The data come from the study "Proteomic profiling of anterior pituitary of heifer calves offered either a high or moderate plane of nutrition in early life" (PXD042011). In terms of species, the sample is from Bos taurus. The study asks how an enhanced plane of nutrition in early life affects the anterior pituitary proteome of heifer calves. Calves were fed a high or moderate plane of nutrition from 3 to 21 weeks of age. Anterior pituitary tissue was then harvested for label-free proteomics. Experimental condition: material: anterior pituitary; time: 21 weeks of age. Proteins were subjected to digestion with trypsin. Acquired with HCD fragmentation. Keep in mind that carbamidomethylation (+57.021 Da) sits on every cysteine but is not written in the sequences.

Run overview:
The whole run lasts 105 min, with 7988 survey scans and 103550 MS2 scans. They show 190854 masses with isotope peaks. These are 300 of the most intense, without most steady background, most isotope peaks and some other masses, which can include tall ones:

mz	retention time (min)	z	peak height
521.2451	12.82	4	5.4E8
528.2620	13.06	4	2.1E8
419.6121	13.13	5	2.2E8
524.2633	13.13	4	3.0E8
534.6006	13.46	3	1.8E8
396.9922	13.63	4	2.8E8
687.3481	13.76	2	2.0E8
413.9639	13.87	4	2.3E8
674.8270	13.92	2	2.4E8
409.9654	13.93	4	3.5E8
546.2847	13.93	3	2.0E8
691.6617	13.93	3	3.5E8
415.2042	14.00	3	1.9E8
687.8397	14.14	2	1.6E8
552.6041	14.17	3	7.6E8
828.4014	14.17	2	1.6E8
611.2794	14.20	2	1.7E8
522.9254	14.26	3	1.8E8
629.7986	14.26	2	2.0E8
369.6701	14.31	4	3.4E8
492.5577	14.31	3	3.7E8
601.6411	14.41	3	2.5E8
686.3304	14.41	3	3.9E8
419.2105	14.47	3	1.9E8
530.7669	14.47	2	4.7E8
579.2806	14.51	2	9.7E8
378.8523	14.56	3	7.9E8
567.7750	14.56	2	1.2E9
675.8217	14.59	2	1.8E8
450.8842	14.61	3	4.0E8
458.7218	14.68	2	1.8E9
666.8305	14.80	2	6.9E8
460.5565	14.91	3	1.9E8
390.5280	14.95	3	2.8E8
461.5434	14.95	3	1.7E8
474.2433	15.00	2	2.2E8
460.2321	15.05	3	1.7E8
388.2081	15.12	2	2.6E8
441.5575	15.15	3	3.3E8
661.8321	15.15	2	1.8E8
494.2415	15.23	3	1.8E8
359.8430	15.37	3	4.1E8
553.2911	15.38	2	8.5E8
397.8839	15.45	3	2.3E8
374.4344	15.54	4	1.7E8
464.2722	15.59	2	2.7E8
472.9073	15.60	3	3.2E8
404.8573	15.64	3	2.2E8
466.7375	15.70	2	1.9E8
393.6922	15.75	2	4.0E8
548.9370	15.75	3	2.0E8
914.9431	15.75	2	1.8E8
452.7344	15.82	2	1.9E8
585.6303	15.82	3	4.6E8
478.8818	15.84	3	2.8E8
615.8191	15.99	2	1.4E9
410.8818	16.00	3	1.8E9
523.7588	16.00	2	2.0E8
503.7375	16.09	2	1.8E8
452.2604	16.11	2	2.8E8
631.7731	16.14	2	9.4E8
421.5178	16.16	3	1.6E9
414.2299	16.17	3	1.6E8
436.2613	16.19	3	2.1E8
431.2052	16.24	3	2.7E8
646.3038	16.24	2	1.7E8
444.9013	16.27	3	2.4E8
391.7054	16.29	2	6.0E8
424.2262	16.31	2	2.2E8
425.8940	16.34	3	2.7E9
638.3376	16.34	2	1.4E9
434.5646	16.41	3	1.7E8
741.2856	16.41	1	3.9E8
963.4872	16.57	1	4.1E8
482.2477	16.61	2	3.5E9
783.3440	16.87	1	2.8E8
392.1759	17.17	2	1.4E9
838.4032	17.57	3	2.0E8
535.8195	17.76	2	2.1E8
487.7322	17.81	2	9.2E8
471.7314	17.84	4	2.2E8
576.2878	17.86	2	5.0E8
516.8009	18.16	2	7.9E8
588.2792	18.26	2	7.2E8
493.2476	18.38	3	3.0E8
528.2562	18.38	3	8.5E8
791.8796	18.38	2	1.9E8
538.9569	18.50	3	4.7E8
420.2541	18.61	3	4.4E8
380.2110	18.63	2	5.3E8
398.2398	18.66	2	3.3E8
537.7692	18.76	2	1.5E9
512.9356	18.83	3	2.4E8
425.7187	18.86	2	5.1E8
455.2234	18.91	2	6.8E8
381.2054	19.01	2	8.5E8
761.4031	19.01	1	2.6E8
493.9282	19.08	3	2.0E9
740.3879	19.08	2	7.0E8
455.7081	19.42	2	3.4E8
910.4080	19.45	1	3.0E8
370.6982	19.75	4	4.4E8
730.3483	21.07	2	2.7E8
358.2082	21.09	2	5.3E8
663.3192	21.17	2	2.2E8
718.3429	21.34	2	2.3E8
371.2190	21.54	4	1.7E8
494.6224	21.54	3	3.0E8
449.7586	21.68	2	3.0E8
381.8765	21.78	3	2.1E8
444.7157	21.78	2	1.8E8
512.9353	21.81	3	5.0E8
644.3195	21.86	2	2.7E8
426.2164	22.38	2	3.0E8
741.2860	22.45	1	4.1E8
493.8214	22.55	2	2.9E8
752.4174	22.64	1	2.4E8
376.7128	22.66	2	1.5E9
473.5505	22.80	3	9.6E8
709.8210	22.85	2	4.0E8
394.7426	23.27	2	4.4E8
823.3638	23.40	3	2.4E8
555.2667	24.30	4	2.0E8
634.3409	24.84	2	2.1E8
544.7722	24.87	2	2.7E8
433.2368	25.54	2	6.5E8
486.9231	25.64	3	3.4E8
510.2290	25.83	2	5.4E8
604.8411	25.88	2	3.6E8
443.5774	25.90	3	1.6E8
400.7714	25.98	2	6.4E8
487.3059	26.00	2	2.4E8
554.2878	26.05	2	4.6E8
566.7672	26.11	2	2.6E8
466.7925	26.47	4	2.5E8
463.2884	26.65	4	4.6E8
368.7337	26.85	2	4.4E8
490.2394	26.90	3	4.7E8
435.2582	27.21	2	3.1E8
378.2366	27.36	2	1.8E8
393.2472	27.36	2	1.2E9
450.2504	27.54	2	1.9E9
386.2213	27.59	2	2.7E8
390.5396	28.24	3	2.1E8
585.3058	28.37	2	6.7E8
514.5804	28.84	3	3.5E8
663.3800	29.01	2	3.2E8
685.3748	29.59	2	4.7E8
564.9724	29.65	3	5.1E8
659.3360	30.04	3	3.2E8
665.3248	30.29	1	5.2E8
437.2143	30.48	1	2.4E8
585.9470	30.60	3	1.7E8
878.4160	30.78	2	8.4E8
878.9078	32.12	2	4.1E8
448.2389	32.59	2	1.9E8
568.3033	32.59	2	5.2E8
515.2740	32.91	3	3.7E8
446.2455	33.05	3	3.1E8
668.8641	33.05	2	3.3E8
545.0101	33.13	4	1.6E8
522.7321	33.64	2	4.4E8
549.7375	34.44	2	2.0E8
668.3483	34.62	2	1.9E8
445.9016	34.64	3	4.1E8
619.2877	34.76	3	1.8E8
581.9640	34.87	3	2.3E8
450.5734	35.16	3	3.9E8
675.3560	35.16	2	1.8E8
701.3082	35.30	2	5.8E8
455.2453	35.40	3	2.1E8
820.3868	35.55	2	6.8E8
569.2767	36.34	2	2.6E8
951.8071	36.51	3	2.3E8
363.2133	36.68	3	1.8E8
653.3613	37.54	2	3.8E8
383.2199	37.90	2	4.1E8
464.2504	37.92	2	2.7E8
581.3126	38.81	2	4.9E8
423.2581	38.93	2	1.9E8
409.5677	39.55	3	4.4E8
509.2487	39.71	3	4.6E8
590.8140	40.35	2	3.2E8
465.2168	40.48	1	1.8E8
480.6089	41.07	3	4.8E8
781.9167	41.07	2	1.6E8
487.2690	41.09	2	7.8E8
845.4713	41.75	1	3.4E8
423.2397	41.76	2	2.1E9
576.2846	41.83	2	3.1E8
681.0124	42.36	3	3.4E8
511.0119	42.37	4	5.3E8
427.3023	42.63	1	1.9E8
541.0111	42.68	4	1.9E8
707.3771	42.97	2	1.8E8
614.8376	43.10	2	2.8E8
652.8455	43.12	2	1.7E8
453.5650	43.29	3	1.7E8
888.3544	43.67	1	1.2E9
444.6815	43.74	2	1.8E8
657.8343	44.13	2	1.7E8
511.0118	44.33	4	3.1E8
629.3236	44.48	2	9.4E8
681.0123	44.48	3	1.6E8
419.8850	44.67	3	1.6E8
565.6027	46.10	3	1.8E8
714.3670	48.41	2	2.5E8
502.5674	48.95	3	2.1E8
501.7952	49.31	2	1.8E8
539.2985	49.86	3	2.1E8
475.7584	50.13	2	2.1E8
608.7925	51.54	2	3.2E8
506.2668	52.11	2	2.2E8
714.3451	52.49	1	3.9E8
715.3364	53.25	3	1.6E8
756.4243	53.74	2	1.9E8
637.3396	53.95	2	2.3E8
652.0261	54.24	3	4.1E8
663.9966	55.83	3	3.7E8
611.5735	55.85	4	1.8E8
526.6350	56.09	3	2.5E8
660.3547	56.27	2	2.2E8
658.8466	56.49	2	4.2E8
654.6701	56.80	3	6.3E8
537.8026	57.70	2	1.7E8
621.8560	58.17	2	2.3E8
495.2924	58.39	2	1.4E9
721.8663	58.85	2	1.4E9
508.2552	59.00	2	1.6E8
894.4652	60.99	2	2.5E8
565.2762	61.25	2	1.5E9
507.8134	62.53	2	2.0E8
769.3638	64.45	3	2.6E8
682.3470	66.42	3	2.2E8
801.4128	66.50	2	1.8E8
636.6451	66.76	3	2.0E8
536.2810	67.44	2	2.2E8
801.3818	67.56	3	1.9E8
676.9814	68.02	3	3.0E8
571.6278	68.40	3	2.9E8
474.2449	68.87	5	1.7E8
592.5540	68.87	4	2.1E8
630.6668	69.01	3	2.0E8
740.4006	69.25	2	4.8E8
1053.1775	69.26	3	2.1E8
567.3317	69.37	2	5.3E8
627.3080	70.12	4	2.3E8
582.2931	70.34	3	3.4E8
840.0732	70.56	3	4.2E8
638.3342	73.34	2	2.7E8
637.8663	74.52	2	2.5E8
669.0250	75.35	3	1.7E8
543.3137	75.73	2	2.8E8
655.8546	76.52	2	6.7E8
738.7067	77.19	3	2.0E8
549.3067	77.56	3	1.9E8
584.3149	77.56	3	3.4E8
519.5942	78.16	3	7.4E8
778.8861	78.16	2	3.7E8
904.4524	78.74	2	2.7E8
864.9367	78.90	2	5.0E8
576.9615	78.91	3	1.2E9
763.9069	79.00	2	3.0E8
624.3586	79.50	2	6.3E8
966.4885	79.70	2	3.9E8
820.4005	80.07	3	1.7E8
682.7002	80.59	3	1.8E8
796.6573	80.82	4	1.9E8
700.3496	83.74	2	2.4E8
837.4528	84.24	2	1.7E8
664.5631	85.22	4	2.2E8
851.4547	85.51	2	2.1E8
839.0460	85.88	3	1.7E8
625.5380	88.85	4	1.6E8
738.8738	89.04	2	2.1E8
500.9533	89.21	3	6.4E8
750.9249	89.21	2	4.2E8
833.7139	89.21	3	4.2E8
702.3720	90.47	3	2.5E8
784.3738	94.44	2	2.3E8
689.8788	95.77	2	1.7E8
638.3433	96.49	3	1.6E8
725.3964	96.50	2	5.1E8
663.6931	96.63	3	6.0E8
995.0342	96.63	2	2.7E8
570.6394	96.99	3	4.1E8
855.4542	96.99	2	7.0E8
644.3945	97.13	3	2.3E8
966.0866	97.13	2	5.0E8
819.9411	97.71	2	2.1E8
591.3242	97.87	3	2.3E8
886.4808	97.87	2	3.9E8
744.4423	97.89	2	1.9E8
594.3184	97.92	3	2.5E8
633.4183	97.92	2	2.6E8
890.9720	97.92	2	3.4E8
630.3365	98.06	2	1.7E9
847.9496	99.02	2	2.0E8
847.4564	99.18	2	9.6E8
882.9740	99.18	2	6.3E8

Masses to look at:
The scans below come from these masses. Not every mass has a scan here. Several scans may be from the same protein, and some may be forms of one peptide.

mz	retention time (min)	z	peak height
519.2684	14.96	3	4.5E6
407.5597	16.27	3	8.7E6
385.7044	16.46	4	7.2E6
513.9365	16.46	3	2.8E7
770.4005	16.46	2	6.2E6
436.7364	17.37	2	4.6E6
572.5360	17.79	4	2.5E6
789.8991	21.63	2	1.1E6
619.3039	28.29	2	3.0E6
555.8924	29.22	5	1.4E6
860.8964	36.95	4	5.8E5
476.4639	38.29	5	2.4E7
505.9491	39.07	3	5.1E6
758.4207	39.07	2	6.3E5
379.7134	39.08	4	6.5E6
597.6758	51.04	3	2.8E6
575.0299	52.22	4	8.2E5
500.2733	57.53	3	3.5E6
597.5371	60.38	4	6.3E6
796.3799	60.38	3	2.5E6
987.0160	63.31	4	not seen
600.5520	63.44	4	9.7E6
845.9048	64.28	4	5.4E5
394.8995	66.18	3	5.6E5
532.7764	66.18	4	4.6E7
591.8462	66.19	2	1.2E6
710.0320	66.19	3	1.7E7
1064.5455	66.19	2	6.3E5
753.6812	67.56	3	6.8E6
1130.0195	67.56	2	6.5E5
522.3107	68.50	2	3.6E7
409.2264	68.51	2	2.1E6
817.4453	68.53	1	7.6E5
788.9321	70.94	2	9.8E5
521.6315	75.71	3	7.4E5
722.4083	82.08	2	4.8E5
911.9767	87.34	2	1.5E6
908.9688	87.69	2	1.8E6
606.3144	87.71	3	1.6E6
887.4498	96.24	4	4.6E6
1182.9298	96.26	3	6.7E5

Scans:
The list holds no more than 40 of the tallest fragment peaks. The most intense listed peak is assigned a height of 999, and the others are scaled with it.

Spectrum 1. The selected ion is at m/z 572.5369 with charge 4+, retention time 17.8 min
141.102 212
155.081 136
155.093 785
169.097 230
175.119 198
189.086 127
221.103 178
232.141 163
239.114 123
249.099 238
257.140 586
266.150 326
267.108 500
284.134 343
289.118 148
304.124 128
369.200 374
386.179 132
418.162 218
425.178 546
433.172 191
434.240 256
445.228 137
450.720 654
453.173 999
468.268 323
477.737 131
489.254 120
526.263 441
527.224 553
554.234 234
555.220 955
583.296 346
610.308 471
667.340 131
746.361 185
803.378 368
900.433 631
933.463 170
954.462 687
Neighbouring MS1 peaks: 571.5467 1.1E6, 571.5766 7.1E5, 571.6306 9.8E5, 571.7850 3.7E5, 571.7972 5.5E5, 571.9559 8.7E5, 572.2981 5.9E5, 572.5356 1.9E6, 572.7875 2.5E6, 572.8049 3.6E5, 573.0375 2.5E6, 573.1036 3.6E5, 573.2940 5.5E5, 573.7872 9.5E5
Marked peaks:
- y1, 175.119
- b2, 189.086
- y2, 232.141
- internal PPA, 266.150
- y3, 369.200
- internal PGYD, 433.172
- internal PPAPA, 434.240
- y13+++, 445.228
- y8++, 450.720
- y4, 468.268
- b8++, 477.737
- b9++, 526.263
- y5, 583.296
- b11++, 610.308
- y13++, 667.340
- y6, 746.361
- y7, 803.378
- y8, 900.433
- b8, 954.462
Best hit: TSTLRHEEPPAPAPGYDVHGR, probability 99%
Protein: Zona occludens protein 1 (TJP1, A0AAA9S4Y0)

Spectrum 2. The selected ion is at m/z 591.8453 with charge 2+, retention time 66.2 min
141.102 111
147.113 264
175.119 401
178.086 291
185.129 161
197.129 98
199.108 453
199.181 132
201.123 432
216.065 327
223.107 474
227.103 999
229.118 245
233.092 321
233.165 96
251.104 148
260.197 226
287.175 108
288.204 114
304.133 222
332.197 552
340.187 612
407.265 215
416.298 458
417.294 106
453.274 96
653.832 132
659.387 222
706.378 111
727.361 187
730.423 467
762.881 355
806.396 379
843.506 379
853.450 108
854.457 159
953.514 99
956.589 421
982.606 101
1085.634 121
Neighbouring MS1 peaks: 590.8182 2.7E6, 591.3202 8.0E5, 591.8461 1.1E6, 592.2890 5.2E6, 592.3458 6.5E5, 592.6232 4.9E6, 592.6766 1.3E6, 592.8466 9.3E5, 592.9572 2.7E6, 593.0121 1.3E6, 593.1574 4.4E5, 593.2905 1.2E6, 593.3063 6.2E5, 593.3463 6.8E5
Marked peaks:
- y1, 147.113
- internal LA, 185.129
- a2, 199.108
- internal DI-CO, 201.123
- b2, 227.103
- internal DI, 229.118
- b3, 340.187
- y3, 416.298
- b4, 453.274
- y5, 659.387
- y6, 730.423
- y7, 843.506
- y8, 956.589
- y9, 1085.634
Best hit: PELLAQDIRK, probability 99%
Protein: Epoxide hydrolase 1 (EPHX1, A0A3Q1M9R4)

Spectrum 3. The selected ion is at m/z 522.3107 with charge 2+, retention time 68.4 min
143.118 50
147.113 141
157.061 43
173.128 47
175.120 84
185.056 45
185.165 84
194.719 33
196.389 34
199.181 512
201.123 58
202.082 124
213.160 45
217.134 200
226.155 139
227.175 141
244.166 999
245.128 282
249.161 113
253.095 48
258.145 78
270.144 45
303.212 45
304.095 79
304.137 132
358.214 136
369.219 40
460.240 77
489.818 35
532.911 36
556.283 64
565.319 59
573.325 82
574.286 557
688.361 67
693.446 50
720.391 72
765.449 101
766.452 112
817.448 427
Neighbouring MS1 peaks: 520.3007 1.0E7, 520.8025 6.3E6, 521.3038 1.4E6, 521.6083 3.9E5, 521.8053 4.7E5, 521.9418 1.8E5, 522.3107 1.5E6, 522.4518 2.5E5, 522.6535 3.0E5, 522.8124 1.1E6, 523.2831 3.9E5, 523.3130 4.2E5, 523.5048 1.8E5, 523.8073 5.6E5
Marked peaks:
- y1, 147.113
- a2, 199.181
- internal PF-CO, 217.134
- y2-H2O, 226.155
- b2, 227.175
- y2, 244.166
- internal PF, 245.128
- internal IPF, 358.214
- y4, 460.240
- y5, 573.325
- internal PFLTD, 574.286
- y6, 720.391
- y7, 817.448
Best hit: IIPFLTDPK, probability 99%
Protein: Epoxide hydrolase 1 (EPHX1, A0A3Q1M9R4)

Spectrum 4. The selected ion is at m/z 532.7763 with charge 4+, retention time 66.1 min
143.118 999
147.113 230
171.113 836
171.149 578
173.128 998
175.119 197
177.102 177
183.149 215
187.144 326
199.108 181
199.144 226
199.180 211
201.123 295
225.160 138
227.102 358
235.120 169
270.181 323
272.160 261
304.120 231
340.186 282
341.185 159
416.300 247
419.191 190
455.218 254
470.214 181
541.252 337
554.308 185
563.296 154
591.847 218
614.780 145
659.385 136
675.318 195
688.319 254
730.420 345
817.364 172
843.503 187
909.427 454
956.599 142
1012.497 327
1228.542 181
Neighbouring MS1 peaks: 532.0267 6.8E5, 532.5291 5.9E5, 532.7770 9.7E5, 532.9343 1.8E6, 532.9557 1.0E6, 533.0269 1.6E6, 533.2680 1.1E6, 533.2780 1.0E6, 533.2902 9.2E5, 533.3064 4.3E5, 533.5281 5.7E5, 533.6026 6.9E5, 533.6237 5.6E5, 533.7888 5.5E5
Compared with scan 2, this peptide measures about 945.40 Da heavier. The two peak together, so the shorter may have broken off the longer in the ion source. Recurring here: scan 2's y1, y3, y5, y6, y7 and y8.
Marked peaks:
- y1, 147.113
- internal PEL, 340.186
- y3, 416.300
- internal AAFE, 419.191
- b5, 470.214
- b6, 541.252
- y10++, 591.847
- y5, 659.385
- b7, 688.319
- y6, 730.420
- b8, 817.364
- y7, 843.503
- y8, 956.599
Best hit: GGHFAAFEEPELLAQDIRK, probability 99%
Protein: Epoxide hydrolase 1 (EPHX1, A0A3Q1M9R4)

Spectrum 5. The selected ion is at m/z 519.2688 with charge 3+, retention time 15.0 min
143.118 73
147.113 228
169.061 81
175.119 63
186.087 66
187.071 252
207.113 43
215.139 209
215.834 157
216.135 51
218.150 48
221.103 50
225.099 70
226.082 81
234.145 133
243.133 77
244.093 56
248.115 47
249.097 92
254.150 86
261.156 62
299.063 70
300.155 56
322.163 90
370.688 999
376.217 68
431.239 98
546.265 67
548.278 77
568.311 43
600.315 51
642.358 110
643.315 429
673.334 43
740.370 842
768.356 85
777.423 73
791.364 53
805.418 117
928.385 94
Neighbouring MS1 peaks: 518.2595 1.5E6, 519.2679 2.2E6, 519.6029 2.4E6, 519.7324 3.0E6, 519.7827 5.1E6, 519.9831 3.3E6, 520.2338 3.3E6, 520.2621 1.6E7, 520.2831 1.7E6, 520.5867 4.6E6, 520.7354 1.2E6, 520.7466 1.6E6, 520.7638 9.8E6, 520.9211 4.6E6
Marked peaks:
- y1, 147.113
- b2-H2O, 226.082
- b2, 244.093
- y10-CH4SO++, 568.311
- y10++, 600.315
- y5, 673.334
Best hit: ENLGQVNKHEM[Oxidation]LK, probability 90%
Protein: Epoxide hydrolase 1 (EPHX1, A0A3Q1M9R4)

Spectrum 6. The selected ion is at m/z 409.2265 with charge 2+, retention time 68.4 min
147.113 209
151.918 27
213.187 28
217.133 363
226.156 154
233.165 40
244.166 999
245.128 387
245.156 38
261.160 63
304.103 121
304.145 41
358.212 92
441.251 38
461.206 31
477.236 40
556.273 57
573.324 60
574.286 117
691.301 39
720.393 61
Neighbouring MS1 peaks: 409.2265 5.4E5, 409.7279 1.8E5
Against scan 3, this peptide measures about 226.17 Da lighter. The two peak together, so the shorter may have broken off the longer in the ion source. Shared peaks include scan 3's y1, y2, y5 and y6.
Marked peaks:
- y1, 147.113
- a2, 217.133
- y2-H2O, 226.156
- internal FL-CO, 233.165
- y2, 244.166
- b2, 245.128
- internal FL, 261.160
- b3, 358.212
- b4-H2O, 441.251
- internal FLTD, 477.236
- b5-H2O, 556.273
- y5, 573.324
- b5, 574.286
- y6, 720.393
Best hit: PFLTDPK, probability 98%
Protein: Epoxide hydrolase 1 (EPHX1, A0A3Q1M9R4)

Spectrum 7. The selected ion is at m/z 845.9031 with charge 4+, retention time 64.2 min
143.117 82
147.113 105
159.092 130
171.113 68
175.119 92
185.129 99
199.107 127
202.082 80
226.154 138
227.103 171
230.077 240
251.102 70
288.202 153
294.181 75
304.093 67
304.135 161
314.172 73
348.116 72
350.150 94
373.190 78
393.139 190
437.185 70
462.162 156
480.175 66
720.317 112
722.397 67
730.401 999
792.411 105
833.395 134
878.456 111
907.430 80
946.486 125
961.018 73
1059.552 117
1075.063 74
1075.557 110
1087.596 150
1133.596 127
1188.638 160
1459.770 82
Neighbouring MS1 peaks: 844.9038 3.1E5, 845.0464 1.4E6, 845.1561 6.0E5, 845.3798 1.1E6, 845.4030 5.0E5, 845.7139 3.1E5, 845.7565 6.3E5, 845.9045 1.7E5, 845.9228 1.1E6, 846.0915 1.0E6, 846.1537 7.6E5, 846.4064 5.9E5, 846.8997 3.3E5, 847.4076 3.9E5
Marked peaks:
- y1, 147.113
- b2, 185.129
- y2, 294.181
- b3, 314.172
- y7, 878.456
- b8, 907.430
Best hit: LAEAHQQECCQKFEQLSESAKDELINFK, probability 60%
Protein: Sorting nexin-5 (SNX5, Q3ZBM5), if the peptide is right

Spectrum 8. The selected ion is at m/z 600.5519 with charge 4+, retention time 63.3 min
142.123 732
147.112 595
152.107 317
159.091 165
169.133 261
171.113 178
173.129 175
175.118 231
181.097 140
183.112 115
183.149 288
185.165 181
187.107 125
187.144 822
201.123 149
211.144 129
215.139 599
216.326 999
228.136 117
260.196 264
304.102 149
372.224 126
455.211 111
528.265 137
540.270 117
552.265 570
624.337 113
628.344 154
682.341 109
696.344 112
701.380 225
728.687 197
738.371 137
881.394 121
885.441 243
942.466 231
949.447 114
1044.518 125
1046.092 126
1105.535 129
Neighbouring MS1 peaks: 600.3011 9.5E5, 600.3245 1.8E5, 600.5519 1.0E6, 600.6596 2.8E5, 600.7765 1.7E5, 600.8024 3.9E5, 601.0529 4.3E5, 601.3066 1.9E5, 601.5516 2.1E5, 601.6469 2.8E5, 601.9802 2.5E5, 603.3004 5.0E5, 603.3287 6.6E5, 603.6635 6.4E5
Marked peaks:
- y1, 147.112
- a2, 187.144
- b2, 215.139
- y2, 260.196
- internal PLED, 455.211
- internal SRFH, 528.265
- internal PPLED, 552.265
- y5, 624.337
- y17+++, 696.344
- y18+++, 728.687
- y6, 738.371
- y7, 885.441
- y8, 942.466
- y9, 1105.535
Best hit: LTPPLEDSRFHYGFNSNYLK via the M+1 peak, probability 90%
Protein: Epoxide hydrolase 1 (EPHX1, A0A3Q1M9R4)

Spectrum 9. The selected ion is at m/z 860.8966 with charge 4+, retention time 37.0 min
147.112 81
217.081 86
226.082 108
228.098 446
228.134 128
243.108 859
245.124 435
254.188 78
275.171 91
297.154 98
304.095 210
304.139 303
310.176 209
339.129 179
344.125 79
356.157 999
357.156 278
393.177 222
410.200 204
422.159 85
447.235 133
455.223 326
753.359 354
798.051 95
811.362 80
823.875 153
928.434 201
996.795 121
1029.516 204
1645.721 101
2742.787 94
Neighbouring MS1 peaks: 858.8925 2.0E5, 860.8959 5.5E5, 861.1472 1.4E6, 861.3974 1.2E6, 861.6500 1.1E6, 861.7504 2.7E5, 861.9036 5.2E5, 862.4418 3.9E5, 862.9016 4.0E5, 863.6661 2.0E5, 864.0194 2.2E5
Marked peaks:
- y1, 147.112
- b2, 228.098
- internal GNA, 243.108
- y2, 310.176
- b3-NH3, 339.129
- internal PMD, 344.125
- b3, 356.157
- y3, 447.235
- b4, 455.223
- b8, 811.362
- y7, 928.434
- y14, 1645.721
Best hit: [Acetyl]-ANQVNGNAVQLKEEEEPMDTSSVNHTEHYK, probability 90%
Protein: Heterogeneous nuclear ribonucleoprotein R (HNRNPR, A0AAA9S1S4)

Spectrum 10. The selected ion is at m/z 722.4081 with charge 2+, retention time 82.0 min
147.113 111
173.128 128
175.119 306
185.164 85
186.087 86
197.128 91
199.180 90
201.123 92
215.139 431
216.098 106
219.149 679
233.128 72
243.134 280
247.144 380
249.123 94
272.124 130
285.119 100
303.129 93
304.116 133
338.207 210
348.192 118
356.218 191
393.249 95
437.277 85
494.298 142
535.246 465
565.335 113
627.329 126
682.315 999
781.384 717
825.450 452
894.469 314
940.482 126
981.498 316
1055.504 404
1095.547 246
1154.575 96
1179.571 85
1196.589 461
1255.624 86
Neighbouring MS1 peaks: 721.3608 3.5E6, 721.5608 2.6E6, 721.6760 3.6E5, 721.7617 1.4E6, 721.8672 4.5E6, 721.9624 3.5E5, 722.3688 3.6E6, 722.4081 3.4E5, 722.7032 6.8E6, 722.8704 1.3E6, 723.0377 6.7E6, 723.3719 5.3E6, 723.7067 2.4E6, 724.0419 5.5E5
Marked peaks:
- y1, 147.113
- a2, 199.180
- b3-H2O, 338.207
- b3, 356.218
Best hit: ILEEILVENFPK, probability 25% / ILEEIIVENFPK, probability 25%
Protein: L1 transposable element RRM domain-containing protein (A0ABI0P2I1), if the peptide is right
Looks chimeric with: VFTNSLVFGTSDR, charge 2, m/z 721.87; its peaks: y1 175.119, b2 247.144, b3 348.192, y5 535.246, y6 682.315, y7 781.384, y8 894.469, y9 981.498, y10 1095.547, y11 1196.589

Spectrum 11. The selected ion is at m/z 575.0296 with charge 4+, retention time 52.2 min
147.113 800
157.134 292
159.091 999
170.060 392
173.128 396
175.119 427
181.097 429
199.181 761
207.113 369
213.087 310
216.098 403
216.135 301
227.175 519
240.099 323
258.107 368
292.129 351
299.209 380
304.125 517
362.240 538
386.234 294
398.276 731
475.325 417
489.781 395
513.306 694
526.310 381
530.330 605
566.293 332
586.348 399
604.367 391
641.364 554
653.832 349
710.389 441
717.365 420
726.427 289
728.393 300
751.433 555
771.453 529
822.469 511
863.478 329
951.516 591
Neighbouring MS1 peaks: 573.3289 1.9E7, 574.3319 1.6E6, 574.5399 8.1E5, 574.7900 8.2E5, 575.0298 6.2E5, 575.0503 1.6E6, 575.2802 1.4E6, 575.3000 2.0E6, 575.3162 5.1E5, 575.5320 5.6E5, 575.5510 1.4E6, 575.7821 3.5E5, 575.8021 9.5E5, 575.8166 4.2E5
Marked peaks:
- imm W, 159.091
- y1, 175.119
- b2, 216.098
- y4, 526.310
- y10++, 653.832
- y6, 726.427
- y7, 863.478
Best hit: NTTMEETAIWEQHTVTLHR, probability 90%
Protein: Zona occludens protein 1 (TJP1, A0AAA9S4Y0)
Looks chimeric with: KGIVDQSQQAYQEAFEISKK, charge 4, m/z 575.05; its peaks: y1 147.113, b3 299.209, y3 362.240, b4 398.276, y4 475.325, b5 513.306, y5 604.367, b6 641.364, b7 728.393, y6 751.433, y7 822.469, y8 951.516

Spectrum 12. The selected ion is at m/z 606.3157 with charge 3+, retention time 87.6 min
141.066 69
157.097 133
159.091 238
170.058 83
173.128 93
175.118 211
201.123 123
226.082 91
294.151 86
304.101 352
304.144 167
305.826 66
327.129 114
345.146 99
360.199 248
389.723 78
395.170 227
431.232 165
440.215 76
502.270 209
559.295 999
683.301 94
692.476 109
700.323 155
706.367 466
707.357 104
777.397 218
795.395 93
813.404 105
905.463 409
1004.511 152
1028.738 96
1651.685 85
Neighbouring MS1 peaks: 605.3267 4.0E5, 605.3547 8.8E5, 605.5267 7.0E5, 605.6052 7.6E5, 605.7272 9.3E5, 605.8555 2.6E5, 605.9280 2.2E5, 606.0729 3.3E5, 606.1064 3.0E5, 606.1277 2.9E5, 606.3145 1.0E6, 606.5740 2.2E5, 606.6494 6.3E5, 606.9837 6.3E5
Marked peaks:
- internal VG, 157.097
- y1, 175.118
- b2-H2O, 226.082
- b3-H2O, 327.129
- b3, 345.146
- y3, 360.199
- y4, 431.232
- b4-H2O, 440.215
- y5, 502.270
- y6, 559.295
- b6-NH3, 683.301
- b6, 700.323
- y7, 706.367
- y8, 777.397
- b7-H2O, 795.395
- b7, 813.404
- y10, 905.463
- y11, 1004.511
Best hit: ENTLNQLVGAAFGAAGQR, probability 99%
Protein: Methylmalonate-semialdehyde/malonate-semialdehyde dehydrogenase [acylating], mitochondrial (ALDH6A1, Q07536)

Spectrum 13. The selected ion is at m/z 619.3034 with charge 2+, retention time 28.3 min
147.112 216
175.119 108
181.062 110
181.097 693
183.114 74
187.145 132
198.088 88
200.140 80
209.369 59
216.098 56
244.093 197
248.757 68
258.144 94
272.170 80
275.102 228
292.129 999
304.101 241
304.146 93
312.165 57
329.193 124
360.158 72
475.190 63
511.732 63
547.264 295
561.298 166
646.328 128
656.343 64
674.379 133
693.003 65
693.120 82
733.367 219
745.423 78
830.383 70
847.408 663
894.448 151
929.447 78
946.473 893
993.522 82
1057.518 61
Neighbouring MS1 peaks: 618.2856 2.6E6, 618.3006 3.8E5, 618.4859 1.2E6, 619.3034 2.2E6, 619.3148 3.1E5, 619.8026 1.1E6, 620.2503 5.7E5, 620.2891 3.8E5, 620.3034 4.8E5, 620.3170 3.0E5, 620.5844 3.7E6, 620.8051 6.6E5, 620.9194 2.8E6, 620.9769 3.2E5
Marked peaks:
- y1, 175.119
- y2, 272.170
- b2-NH3, 275.102
- b2, 292.129
- y3-NH3, 312.165
- y3, 329.193
- y5, 547.264
- y6, 646.328
- y7, 733.367
- y8-NH3, 830.383
- y8, 847.408
- y9-NH3, 929.447
- y9, 946.473
- y10-NH3, 1057.518
Best hit: YQVNSVSMGPR, probability 99%
Protein: Zona occludens protein 1 (TJP1, A0AAA9S4Y0)

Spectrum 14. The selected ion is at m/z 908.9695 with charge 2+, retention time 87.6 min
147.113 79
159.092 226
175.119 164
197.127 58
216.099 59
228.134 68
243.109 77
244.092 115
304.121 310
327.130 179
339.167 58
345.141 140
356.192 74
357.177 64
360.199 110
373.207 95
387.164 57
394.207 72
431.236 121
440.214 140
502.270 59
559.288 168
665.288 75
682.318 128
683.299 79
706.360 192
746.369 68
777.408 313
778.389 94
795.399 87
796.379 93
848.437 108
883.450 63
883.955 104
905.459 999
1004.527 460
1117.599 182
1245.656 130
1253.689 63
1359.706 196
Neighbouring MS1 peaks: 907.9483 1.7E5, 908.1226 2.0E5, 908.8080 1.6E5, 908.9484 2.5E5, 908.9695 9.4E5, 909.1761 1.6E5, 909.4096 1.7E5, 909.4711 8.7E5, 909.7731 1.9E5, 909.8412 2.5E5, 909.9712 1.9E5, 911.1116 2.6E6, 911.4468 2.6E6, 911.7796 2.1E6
Same neutral mass as scan 12, at another charge and at about the same time. Recurring here: scan 12's y3, y4, y5, y6, y7, y8, y10 and y11.
Marked peaks:
- y1, 175.119
- a2, 216.099
- internal LN, 228.134
- internal NQ, 243.109
- b2, 244.092
- b3-H2O, 327.130
- b3, 345.141
- internal LNQ, 356.192
- y3, 360.199
- y4, 431.236
- b4-H2O, 440.214
- y5, 502.270
- y6, 559.288
- b6-H2O, 682.318
- b6-NH3, 683.299
- y7, 706.360
- y8, 777.408
- b7-H2O, 795.399
- b7-NH3, 796.379
- y9, 848.437
- y10, 905.459
- y11, 1004.527
- y12, 1117.599
- y13, 1245.656
- y14, 1359.706
Best hit: ENTLNQLVGAAFGAAGQR, probability 99%
Protein: Methylmalonate-semialdehyde/malonate-semialdehyde dehydrogenase [acylating], mitochondrial (ALDH6A1, Q07536)

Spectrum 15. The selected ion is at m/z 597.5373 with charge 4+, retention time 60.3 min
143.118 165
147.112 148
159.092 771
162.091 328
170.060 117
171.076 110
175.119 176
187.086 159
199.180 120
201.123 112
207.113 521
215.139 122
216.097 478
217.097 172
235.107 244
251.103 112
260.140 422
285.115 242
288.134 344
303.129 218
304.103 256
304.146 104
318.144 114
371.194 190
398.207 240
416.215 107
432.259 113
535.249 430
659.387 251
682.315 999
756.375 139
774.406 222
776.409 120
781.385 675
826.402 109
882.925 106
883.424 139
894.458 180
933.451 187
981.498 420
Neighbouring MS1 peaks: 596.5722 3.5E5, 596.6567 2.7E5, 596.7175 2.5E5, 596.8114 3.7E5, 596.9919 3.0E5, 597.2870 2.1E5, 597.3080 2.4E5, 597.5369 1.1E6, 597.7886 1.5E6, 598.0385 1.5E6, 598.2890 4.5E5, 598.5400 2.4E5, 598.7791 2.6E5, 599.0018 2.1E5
Marked peaks:
- y1, 147.112
- imm W, 159.092
- a2, 207.113
- b2-H2O, 217.097
- b2, 235.107
- internal TNS, 303.129
- b3-H2O, 318.144
- y3, 432.259
- y6, 659.387
- y7, 774.406
- y15++, 882.925
- y15++ iso1, 883.424
- y16++, 933.451
Best hit: FSTWTNSEFRDLEDGGLERK, probability 90%
Protein: Epoxide hydrolase 1 (EPHX1, A0A3Q1M9R4)

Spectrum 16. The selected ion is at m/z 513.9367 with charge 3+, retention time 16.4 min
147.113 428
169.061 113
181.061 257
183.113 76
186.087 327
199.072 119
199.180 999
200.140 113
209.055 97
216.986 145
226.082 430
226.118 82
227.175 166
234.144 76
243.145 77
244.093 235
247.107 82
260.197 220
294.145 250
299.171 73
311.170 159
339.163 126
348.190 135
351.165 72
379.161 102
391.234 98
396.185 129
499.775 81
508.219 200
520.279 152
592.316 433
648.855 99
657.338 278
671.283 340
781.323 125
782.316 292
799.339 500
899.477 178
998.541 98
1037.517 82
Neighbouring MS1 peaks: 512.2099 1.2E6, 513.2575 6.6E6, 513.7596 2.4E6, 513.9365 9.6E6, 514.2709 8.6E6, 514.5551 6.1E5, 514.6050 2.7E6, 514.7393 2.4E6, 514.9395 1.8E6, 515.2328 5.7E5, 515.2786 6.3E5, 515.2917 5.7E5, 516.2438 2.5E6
Relative to scan 5, this peptide measures about 16.00 Da lighter. Shared peaks include that scan's b2 and y1. Shifted by that mass, divided by the ion's charge: scan 5's y5 to 657.338, y10++ to 592.316.
Marked peaks:
- y1, 147.113
- b2-H2O, 226.082
- b2, 244.093
- y2, 260.197
- internal LGQ, 299.171
- b3-H2O, 339.163
- y3, 391.234
- b4-H2O, 396.185
- y8++, 499.775
- y4, 520.279
- y10++, 592.316
- y11++, 648.855
- y5, 657.338
- y7, 899.477
- y8, 998.541
Best hit: ENLGQVNKHEMLK, probability 99%
Protein: Epoxide hydrolase 1 (EPHX1, A0A3Q1M9R4)

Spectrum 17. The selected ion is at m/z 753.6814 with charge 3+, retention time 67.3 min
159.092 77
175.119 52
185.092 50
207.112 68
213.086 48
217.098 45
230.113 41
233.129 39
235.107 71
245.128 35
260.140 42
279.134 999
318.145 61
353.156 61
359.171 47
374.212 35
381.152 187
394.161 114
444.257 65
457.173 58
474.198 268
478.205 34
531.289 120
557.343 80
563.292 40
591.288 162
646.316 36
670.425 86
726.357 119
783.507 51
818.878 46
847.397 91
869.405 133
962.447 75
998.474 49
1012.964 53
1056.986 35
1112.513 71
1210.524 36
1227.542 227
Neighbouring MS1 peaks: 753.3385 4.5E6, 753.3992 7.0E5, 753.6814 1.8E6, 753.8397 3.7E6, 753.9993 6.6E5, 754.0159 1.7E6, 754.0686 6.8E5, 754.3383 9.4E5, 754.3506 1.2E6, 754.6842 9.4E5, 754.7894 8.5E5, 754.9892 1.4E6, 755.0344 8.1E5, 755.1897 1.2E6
Against scan 15, the neutral mass is about 128.10 Da lighter. Recurring here: that scan's b2. Moved by the same mass, divided by the ion's charge: scan 15's y6 to 531.289 (y5 here), y7 to 646.316 (y6 here), y15++ to 818.878 (y14++ here), y16++ to 869.405 (y15++ here).
Marked peaks:
- imm W, 159.092
- y1, 175.119
- a2, 207.112
- b2-H2O, 217.098
- b2, 235.107
- b3-H2O, 318.145
- y5, 531.289
- y6, 646.316
- y14++, 818.878
- y15++, 869.405
- y16++, 962.447
- y17++, 1012.964
Best hit: FSTWTNSEFRDLEDGGLER, probability 90%
Protein: Epoxide hydrolase 1 (EPHX1, A0A3Q1M9R4)
Looks chimeric with: DAGHPLYPFNDPY, charge 2, m/z 753.34; its peaks: y2 279.134, b4 381.152, y3 394.161, b5 478.205, b6 591.288, b9 998.474, b10 1112.513, b11 1227.542

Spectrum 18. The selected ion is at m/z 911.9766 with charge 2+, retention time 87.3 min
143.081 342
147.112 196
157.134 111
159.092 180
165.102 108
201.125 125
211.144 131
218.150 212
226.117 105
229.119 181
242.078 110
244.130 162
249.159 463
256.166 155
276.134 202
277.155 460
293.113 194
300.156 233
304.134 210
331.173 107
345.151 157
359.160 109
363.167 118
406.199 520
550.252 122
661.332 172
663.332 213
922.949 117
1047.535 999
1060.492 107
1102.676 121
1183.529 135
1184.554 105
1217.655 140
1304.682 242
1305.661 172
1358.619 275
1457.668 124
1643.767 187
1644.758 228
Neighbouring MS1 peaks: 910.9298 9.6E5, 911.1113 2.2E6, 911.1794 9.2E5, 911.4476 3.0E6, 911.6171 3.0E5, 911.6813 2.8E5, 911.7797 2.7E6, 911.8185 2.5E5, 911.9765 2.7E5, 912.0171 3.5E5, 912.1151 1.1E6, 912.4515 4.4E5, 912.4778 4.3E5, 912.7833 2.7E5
Marked peaks:
- y1, 147.112
- y2-NH3, 201.125
- internal IP, 211.144
- y2, 218.150
- internal VE, 229.119
- a2, 249.159
- b2, 277.155
- internal YE, 293.113
- b3, 406.199
- b6, 663.332
- y9, 1047.535
- y11, 1217.655
- y12, 1304.682
Best hit: LYEISGIPVEDIEFAK, probability 99%
Protein: Ubiquitin carboxyl-terminal hydrolase 47 (USP47, A0A3Q1NK97)

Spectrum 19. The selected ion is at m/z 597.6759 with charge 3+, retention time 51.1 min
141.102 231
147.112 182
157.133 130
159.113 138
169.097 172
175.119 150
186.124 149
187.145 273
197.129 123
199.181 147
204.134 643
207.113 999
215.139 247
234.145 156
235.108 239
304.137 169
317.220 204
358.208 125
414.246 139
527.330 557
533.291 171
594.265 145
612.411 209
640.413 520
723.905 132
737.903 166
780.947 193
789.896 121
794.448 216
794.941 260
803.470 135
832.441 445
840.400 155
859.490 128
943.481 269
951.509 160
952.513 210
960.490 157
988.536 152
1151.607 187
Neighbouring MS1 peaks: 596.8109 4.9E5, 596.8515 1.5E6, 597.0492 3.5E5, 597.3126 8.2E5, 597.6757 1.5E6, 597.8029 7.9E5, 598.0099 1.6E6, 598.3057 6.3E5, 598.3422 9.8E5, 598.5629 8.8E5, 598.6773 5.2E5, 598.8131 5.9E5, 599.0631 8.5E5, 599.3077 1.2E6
Marked peaks: no assignments
Best hit: not identified

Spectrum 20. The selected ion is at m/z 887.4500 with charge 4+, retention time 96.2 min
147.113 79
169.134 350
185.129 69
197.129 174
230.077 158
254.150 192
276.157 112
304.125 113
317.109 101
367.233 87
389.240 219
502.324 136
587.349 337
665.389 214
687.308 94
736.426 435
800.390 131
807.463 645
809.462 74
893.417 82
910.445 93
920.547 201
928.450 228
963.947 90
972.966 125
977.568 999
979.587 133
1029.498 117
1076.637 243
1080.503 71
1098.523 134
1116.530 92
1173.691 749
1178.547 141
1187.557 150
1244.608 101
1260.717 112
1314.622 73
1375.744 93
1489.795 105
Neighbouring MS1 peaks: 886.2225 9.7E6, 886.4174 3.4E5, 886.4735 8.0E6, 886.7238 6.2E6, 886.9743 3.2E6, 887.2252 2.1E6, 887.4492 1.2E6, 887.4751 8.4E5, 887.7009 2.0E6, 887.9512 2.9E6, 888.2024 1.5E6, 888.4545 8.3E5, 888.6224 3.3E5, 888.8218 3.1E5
Marked peaks:
- y1, 147.113
- internal PV-CO, 169.134
- internal AL, 185.129
- internal PV, 197.129
- internal ND, 230.077
- internal PVG, 254.150
- y2, 276.157
- internal NDS, 317.109
- internal PVGL, 367.233
- y3, 389.240
- y4, 502.324
- y11++, 587.349
- y5, 665.389
- b6, 687.308
- y6, 736.426
- b7, 800.390
- y7, 807.463
- b8-H2O, 910.445
- y8, 920.547
- b8, 928.450
- b18-H2O++, 963.947
- b18++, 972.966
- y9, 977.568
- b19++, 1029.498
- y10, 1076.637
- b10-H2O, 1098.523
- b10, 1116.530
- y11, 1173.691
- b22-H2O++, 1178.547
- b22++, 1187.557
- y12, 1260.717
- y13, 1375.744
- y14, 1489.795
Best hit: ESGYLHIQSTKPDTVGCALNDSPVGLAAYILEK, probability 99%
Protein: Epoxide hydrolase 1 (EPHX1, A0A3Q1M9R4)

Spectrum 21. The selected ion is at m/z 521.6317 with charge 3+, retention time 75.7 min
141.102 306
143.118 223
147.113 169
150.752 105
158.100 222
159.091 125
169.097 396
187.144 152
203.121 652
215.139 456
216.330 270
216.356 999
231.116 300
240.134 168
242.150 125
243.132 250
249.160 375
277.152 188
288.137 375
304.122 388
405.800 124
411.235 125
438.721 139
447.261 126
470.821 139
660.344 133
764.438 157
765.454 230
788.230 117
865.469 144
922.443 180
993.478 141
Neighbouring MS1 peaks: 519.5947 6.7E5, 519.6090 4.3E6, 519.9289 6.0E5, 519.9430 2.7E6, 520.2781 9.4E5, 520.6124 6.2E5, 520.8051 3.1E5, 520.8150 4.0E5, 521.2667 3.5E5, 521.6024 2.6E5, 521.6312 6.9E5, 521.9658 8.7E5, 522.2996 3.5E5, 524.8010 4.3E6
Marked peaks:
- y1, 147.113
- a2, 215.139
- b2, 243.132
- y4, 447.261
- y7, 764.438
- y8, 865.469
Best hit: IEIQTLTGLFKGDK, probability 75%
Protein: Caspase-6 (CASP6, Q3T0P5), if the peptide is right

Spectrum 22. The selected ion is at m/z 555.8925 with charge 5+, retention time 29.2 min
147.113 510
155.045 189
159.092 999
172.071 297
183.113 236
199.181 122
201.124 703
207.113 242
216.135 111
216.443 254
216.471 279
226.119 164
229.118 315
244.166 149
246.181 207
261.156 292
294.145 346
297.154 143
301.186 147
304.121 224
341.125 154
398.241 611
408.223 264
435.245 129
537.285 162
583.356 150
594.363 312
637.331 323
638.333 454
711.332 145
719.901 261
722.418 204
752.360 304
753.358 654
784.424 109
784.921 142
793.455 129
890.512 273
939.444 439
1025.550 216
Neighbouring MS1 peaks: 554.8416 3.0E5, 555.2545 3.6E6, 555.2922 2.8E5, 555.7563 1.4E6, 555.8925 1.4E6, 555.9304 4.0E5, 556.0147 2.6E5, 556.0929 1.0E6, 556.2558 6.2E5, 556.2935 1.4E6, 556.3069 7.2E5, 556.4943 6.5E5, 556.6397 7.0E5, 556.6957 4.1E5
Marked peaks:
- y1, 147.113
- a2, 216.135
- b2-H2O, 226.119
- y2, 244.166
- internal PAGA, 297.154
- y3, 301.186
- y4, 398.241
- y6, 594.363
- y8, 722.418
- y9, 793.455
- y10, 890.512
Best hit: KDESHSTSFKPPEVTSKPAGAPVPGPK, probability 90%
Protein: Zona occludens protein 1 (TJP1, A0AAA9S4Y0)

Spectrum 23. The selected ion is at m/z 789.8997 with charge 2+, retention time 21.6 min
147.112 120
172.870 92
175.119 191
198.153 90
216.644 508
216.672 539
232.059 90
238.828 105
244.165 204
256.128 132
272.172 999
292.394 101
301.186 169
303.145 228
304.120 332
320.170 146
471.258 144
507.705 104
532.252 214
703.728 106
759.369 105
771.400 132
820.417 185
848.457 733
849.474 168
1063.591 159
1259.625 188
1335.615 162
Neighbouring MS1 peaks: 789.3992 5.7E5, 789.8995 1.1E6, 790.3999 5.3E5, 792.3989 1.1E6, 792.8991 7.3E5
Marked peaks:
- y1, 147.112
- y2, 244.165
- y3, 301.186
- b2-NH3, 303.145
- b2, 320.170
- b4, 532.252
- b6, 759.369
- y8, 820.417
- y12, 1259.625
Best hit: YRPDVQPYSTAGPK, probability 90%
Protein: Zona occludens protein 1 (TJP1, A0AAA9S4Y0)

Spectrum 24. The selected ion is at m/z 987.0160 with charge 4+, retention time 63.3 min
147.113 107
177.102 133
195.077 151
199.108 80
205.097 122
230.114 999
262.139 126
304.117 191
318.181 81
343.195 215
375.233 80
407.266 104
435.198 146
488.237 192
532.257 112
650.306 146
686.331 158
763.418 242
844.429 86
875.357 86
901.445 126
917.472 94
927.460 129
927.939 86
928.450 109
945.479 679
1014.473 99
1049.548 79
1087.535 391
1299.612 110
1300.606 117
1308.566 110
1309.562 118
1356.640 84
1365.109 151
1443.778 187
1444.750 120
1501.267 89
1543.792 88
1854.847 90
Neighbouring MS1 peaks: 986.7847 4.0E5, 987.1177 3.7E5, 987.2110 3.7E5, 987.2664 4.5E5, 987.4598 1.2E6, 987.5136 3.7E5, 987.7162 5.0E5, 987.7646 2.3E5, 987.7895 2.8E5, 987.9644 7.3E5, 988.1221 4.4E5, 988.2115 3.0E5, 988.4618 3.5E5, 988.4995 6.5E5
Marked peaks:
- y1, 147.113
- internal TALG, 343.195
- internal PLPV, 407.266
- b3, 435.198
- y7, 763.418
- b7, 844.429
- b8-H2O, 927.460
- b8-NH3, 928.450
- b8, 945.479
- y14, 1443.778
Best hit: RYDPLQATPPPPPLPVQYSQGAQPSPNTALGLHAHTK, probability 60%
Protein: Zona occludens protein 1 (TJP1, A0AAA9S4Y0), if the peptide is right

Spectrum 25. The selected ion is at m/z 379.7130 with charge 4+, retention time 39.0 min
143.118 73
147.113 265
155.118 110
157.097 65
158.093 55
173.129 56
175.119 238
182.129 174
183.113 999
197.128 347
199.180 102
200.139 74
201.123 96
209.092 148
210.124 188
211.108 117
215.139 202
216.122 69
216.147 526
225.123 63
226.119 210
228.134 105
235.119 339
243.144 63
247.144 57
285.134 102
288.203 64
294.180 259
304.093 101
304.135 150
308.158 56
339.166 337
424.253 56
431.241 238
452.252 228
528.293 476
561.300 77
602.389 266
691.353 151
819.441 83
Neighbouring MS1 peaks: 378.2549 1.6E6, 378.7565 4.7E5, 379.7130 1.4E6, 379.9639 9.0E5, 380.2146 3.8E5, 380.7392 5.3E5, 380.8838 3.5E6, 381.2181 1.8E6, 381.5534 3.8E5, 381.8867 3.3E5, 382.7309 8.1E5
Marked peaks:
- y1, 147.113
- a2, 200.139
- b2-H2O, 210.124
- b2-NH3, 211.108
- y3++, 216.122
- b2, 228.134
- y2, 294.180
- b3-H2O, 339.166
- y3, 431.241
- b4-H2O, 452.252
- y4, 528.293
- y5, 691.353
- y6, 819.441
Best hit: QVEILNKYPHFK, probability 99%
Protein: Epoxide hydrolase 1 (EPHX1, A0A3Q1M9R4)

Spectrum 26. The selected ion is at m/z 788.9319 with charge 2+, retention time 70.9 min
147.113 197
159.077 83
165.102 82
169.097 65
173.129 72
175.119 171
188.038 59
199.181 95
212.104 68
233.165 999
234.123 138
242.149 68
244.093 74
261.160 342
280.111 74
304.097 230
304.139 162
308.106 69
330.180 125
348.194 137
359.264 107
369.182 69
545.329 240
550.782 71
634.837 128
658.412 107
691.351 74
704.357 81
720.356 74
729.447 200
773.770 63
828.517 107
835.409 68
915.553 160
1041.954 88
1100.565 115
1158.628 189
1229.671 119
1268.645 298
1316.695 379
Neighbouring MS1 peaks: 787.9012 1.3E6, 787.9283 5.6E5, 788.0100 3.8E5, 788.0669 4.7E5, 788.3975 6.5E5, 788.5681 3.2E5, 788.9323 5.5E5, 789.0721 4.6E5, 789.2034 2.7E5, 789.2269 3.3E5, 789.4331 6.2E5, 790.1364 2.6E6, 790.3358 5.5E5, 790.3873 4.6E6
Marked peaks:
- y1, 147.113
- internal SA, 159.077
- a2, 233.165
- internal ALG, 242.149
- internal DQ, 244.093
- b2, 261.160
- b3-H2O, 330.180
- b3, 348.194
- y3, 359.264
- y5, 545.329
- y6, 658.412
- y7, 729.447
- y8, 828.517
- y9, 915.553
- y11, 1158.628
- y12, 1229.671
- y13, 1316.695
Best hit: FISADQSVALGELVK, probability 99%
Protein: Heat shock 70 kDa protein 12A (HSPA12A, A0AAA9RXG1)

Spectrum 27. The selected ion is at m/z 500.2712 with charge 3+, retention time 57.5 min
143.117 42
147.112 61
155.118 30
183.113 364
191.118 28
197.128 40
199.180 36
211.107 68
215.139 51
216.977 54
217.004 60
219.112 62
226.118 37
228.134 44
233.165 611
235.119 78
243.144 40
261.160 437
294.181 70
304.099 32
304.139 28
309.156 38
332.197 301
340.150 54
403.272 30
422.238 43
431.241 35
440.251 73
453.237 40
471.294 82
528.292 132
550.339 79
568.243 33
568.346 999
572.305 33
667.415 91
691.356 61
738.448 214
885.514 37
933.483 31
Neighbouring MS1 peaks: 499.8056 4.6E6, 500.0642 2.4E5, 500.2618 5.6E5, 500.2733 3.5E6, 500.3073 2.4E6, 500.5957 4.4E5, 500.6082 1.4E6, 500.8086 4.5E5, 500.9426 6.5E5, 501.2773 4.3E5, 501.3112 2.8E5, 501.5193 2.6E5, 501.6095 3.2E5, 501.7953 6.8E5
Compared with scan 25, this peptide measures about 17.03 Da lighter. Recurring here: that scan's y1, y2, y3, y4 and y5. Shifted by that mass: scan 25's b2 to 211.107.
Marked peaks:
- y1, 147.112
- a2, 183.113
- b2, 211.107
- y2, 294.181
- b3, 340.150
- y3, 431.241
- b4, 453.237
- y4, 528.292
- y5, 691.356
Best hit: [Gln->pyro-Glu]-QVEILNKYPHFK, probability 99%
Protein: Epoxide hydrolase 1 (EPHX1, A0A3Q1M9R4)
Looks chimeric with: LFAVPPNLK, charge 2, m/z 499.81; its peaks: b2 261.160, b3 332.197, y4 471.294, y5 568.346, y6 667.415, y7 738.448, y8 885.514

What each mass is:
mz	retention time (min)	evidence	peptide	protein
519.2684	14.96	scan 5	ENLGQVNKHEM[Oxidation]LK	EPHX1
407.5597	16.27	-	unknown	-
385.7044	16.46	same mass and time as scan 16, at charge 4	ENLGQVNKHEMLK	EPHX1
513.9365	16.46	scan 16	ENLGQVNKHEMLK	EPHX1
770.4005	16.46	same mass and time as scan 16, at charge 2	ENLGQVNKHEMLK	EPHX1
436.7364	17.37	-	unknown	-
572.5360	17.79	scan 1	TSTLRHEEPPAPAPGYDVHGR	TJP1
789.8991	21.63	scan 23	YRPDVQPYSTAGPK	TJP1
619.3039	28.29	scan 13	YQVNSVSMGPR	TJP1
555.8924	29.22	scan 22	KDESHSTSFKPPEVTSKPAGAPVPGPK	TJP1
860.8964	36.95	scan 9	[Acetyl]-ANQVNGNAVQLKEEEEPMDTSSVNHTEHYK	HNRNPR
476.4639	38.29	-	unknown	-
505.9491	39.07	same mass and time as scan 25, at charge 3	QVEILNKYPHFK	EPHX1
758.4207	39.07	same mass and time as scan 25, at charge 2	QVEILNKYPHFK	EPHX1
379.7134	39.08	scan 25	QVEILNKYPHFK	EPHX1
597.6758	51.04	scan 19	unknown	-
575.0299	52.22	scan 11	NTTMEETAIWEQHTVTLHR	TJP1
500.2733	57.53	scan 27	[Gln->pyro-Glu]-QVEILNKYPHFK	EPHX1
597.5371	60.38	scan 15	FSTWTNSEFRDLEDGGLERK	EPHX1
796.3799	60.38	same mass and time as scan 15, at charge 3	FSTWTNSEFRDLEDGGLERK	EPHX1
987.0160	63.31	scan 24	RYDPLQATPPPPPLPVQYSQGAQPSPNTALGLHAHTK (uncertain)	TJP1, if the peptide is right
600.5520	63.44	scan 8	LTPPLEDSRFHYGFNSNYLK via the M+1 peak	EPHX1
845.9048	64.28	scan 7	LAEAHQQECCQKFEQLSESAKDELINFK (uncertain)	SNX5, if the peptide is right
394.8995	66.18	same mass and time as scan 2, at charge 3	PELLAQDIRK	EPHX1
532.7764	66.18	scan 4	GGHFAAFEEPELLAQDIRK	EPHX1
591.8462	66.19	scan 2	PELLAQDIRK	EPHX1
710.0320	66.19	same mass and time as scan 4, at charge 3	GGHFAAFEEPELLAQDIRK	EPHX1
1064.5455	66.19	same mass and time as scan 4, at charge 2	GGHFAAFEEPELLAQDIRK	EPHX1
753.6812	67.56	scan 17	FSTWTNSEFRDLEDGGLER	EPHX1
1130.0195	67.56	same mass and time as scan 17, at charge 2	FSTWTNSEFRDLEDGGLER	EPHX1
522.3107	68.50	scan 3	IIPFLTDPK	EPHX1
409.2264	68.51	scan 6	PFLTDPK	EPHX1
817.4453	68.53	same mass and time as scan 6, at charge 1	PFLTDPK	EPHX1
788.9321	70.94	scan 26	FISADQSVALGELVK	HSPA12A
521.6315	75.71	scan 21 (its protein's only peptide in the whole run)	IEIQTLTGLFKGDK (uncertain)	CASP6, if the peptide is right (rests on one peptide)
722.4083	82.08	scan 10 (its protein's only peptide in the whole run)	ILEEILVENFPK (only a guess)	L1 transposable element RRM domain-containing protein (A0ABI0P2I1), if the peptide is right (rests on one peptide)
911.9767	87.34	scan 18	LYEISGIPVEDIEFAK	USP47
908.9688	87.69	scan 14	ENTLNQLVGAAFGAAGQR	ALDH6A1
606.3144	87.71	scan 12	ENTLNQLVGAAFGAAGQR	ALDH6A1
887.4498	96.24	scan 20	ESGYLHIQSTKPDTVGCALNDSPVGLAAYILEK	EPHX1
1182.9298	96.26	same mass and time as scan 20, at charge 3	ESGYLHIQSTKPDTVGCALNDSPVGLAAYILEK	EPHX1

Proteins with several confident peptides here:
- Scans 1, 11, 13, 22 and 23: 5 peptides of Zona occludens protein 1 (TJP1, A0AAA9S4Y0). These scans cover residues 102-120, 1234-1268, 1370-1396 and 1689-1699 of its 1855 residues. Scan 24 may belong here too.
- Scans 2, 3, 4, 5, 6, 8, 15, 16, 17, 20, 25 and 27: 10 peptides of Epoxide hydrolase 1 (EPHX1, A0A3Q1M9R4). These scans cover residues 131-150, 165-176, 219-227, 354-406, 434-446 and 484-502 of its 510 residues.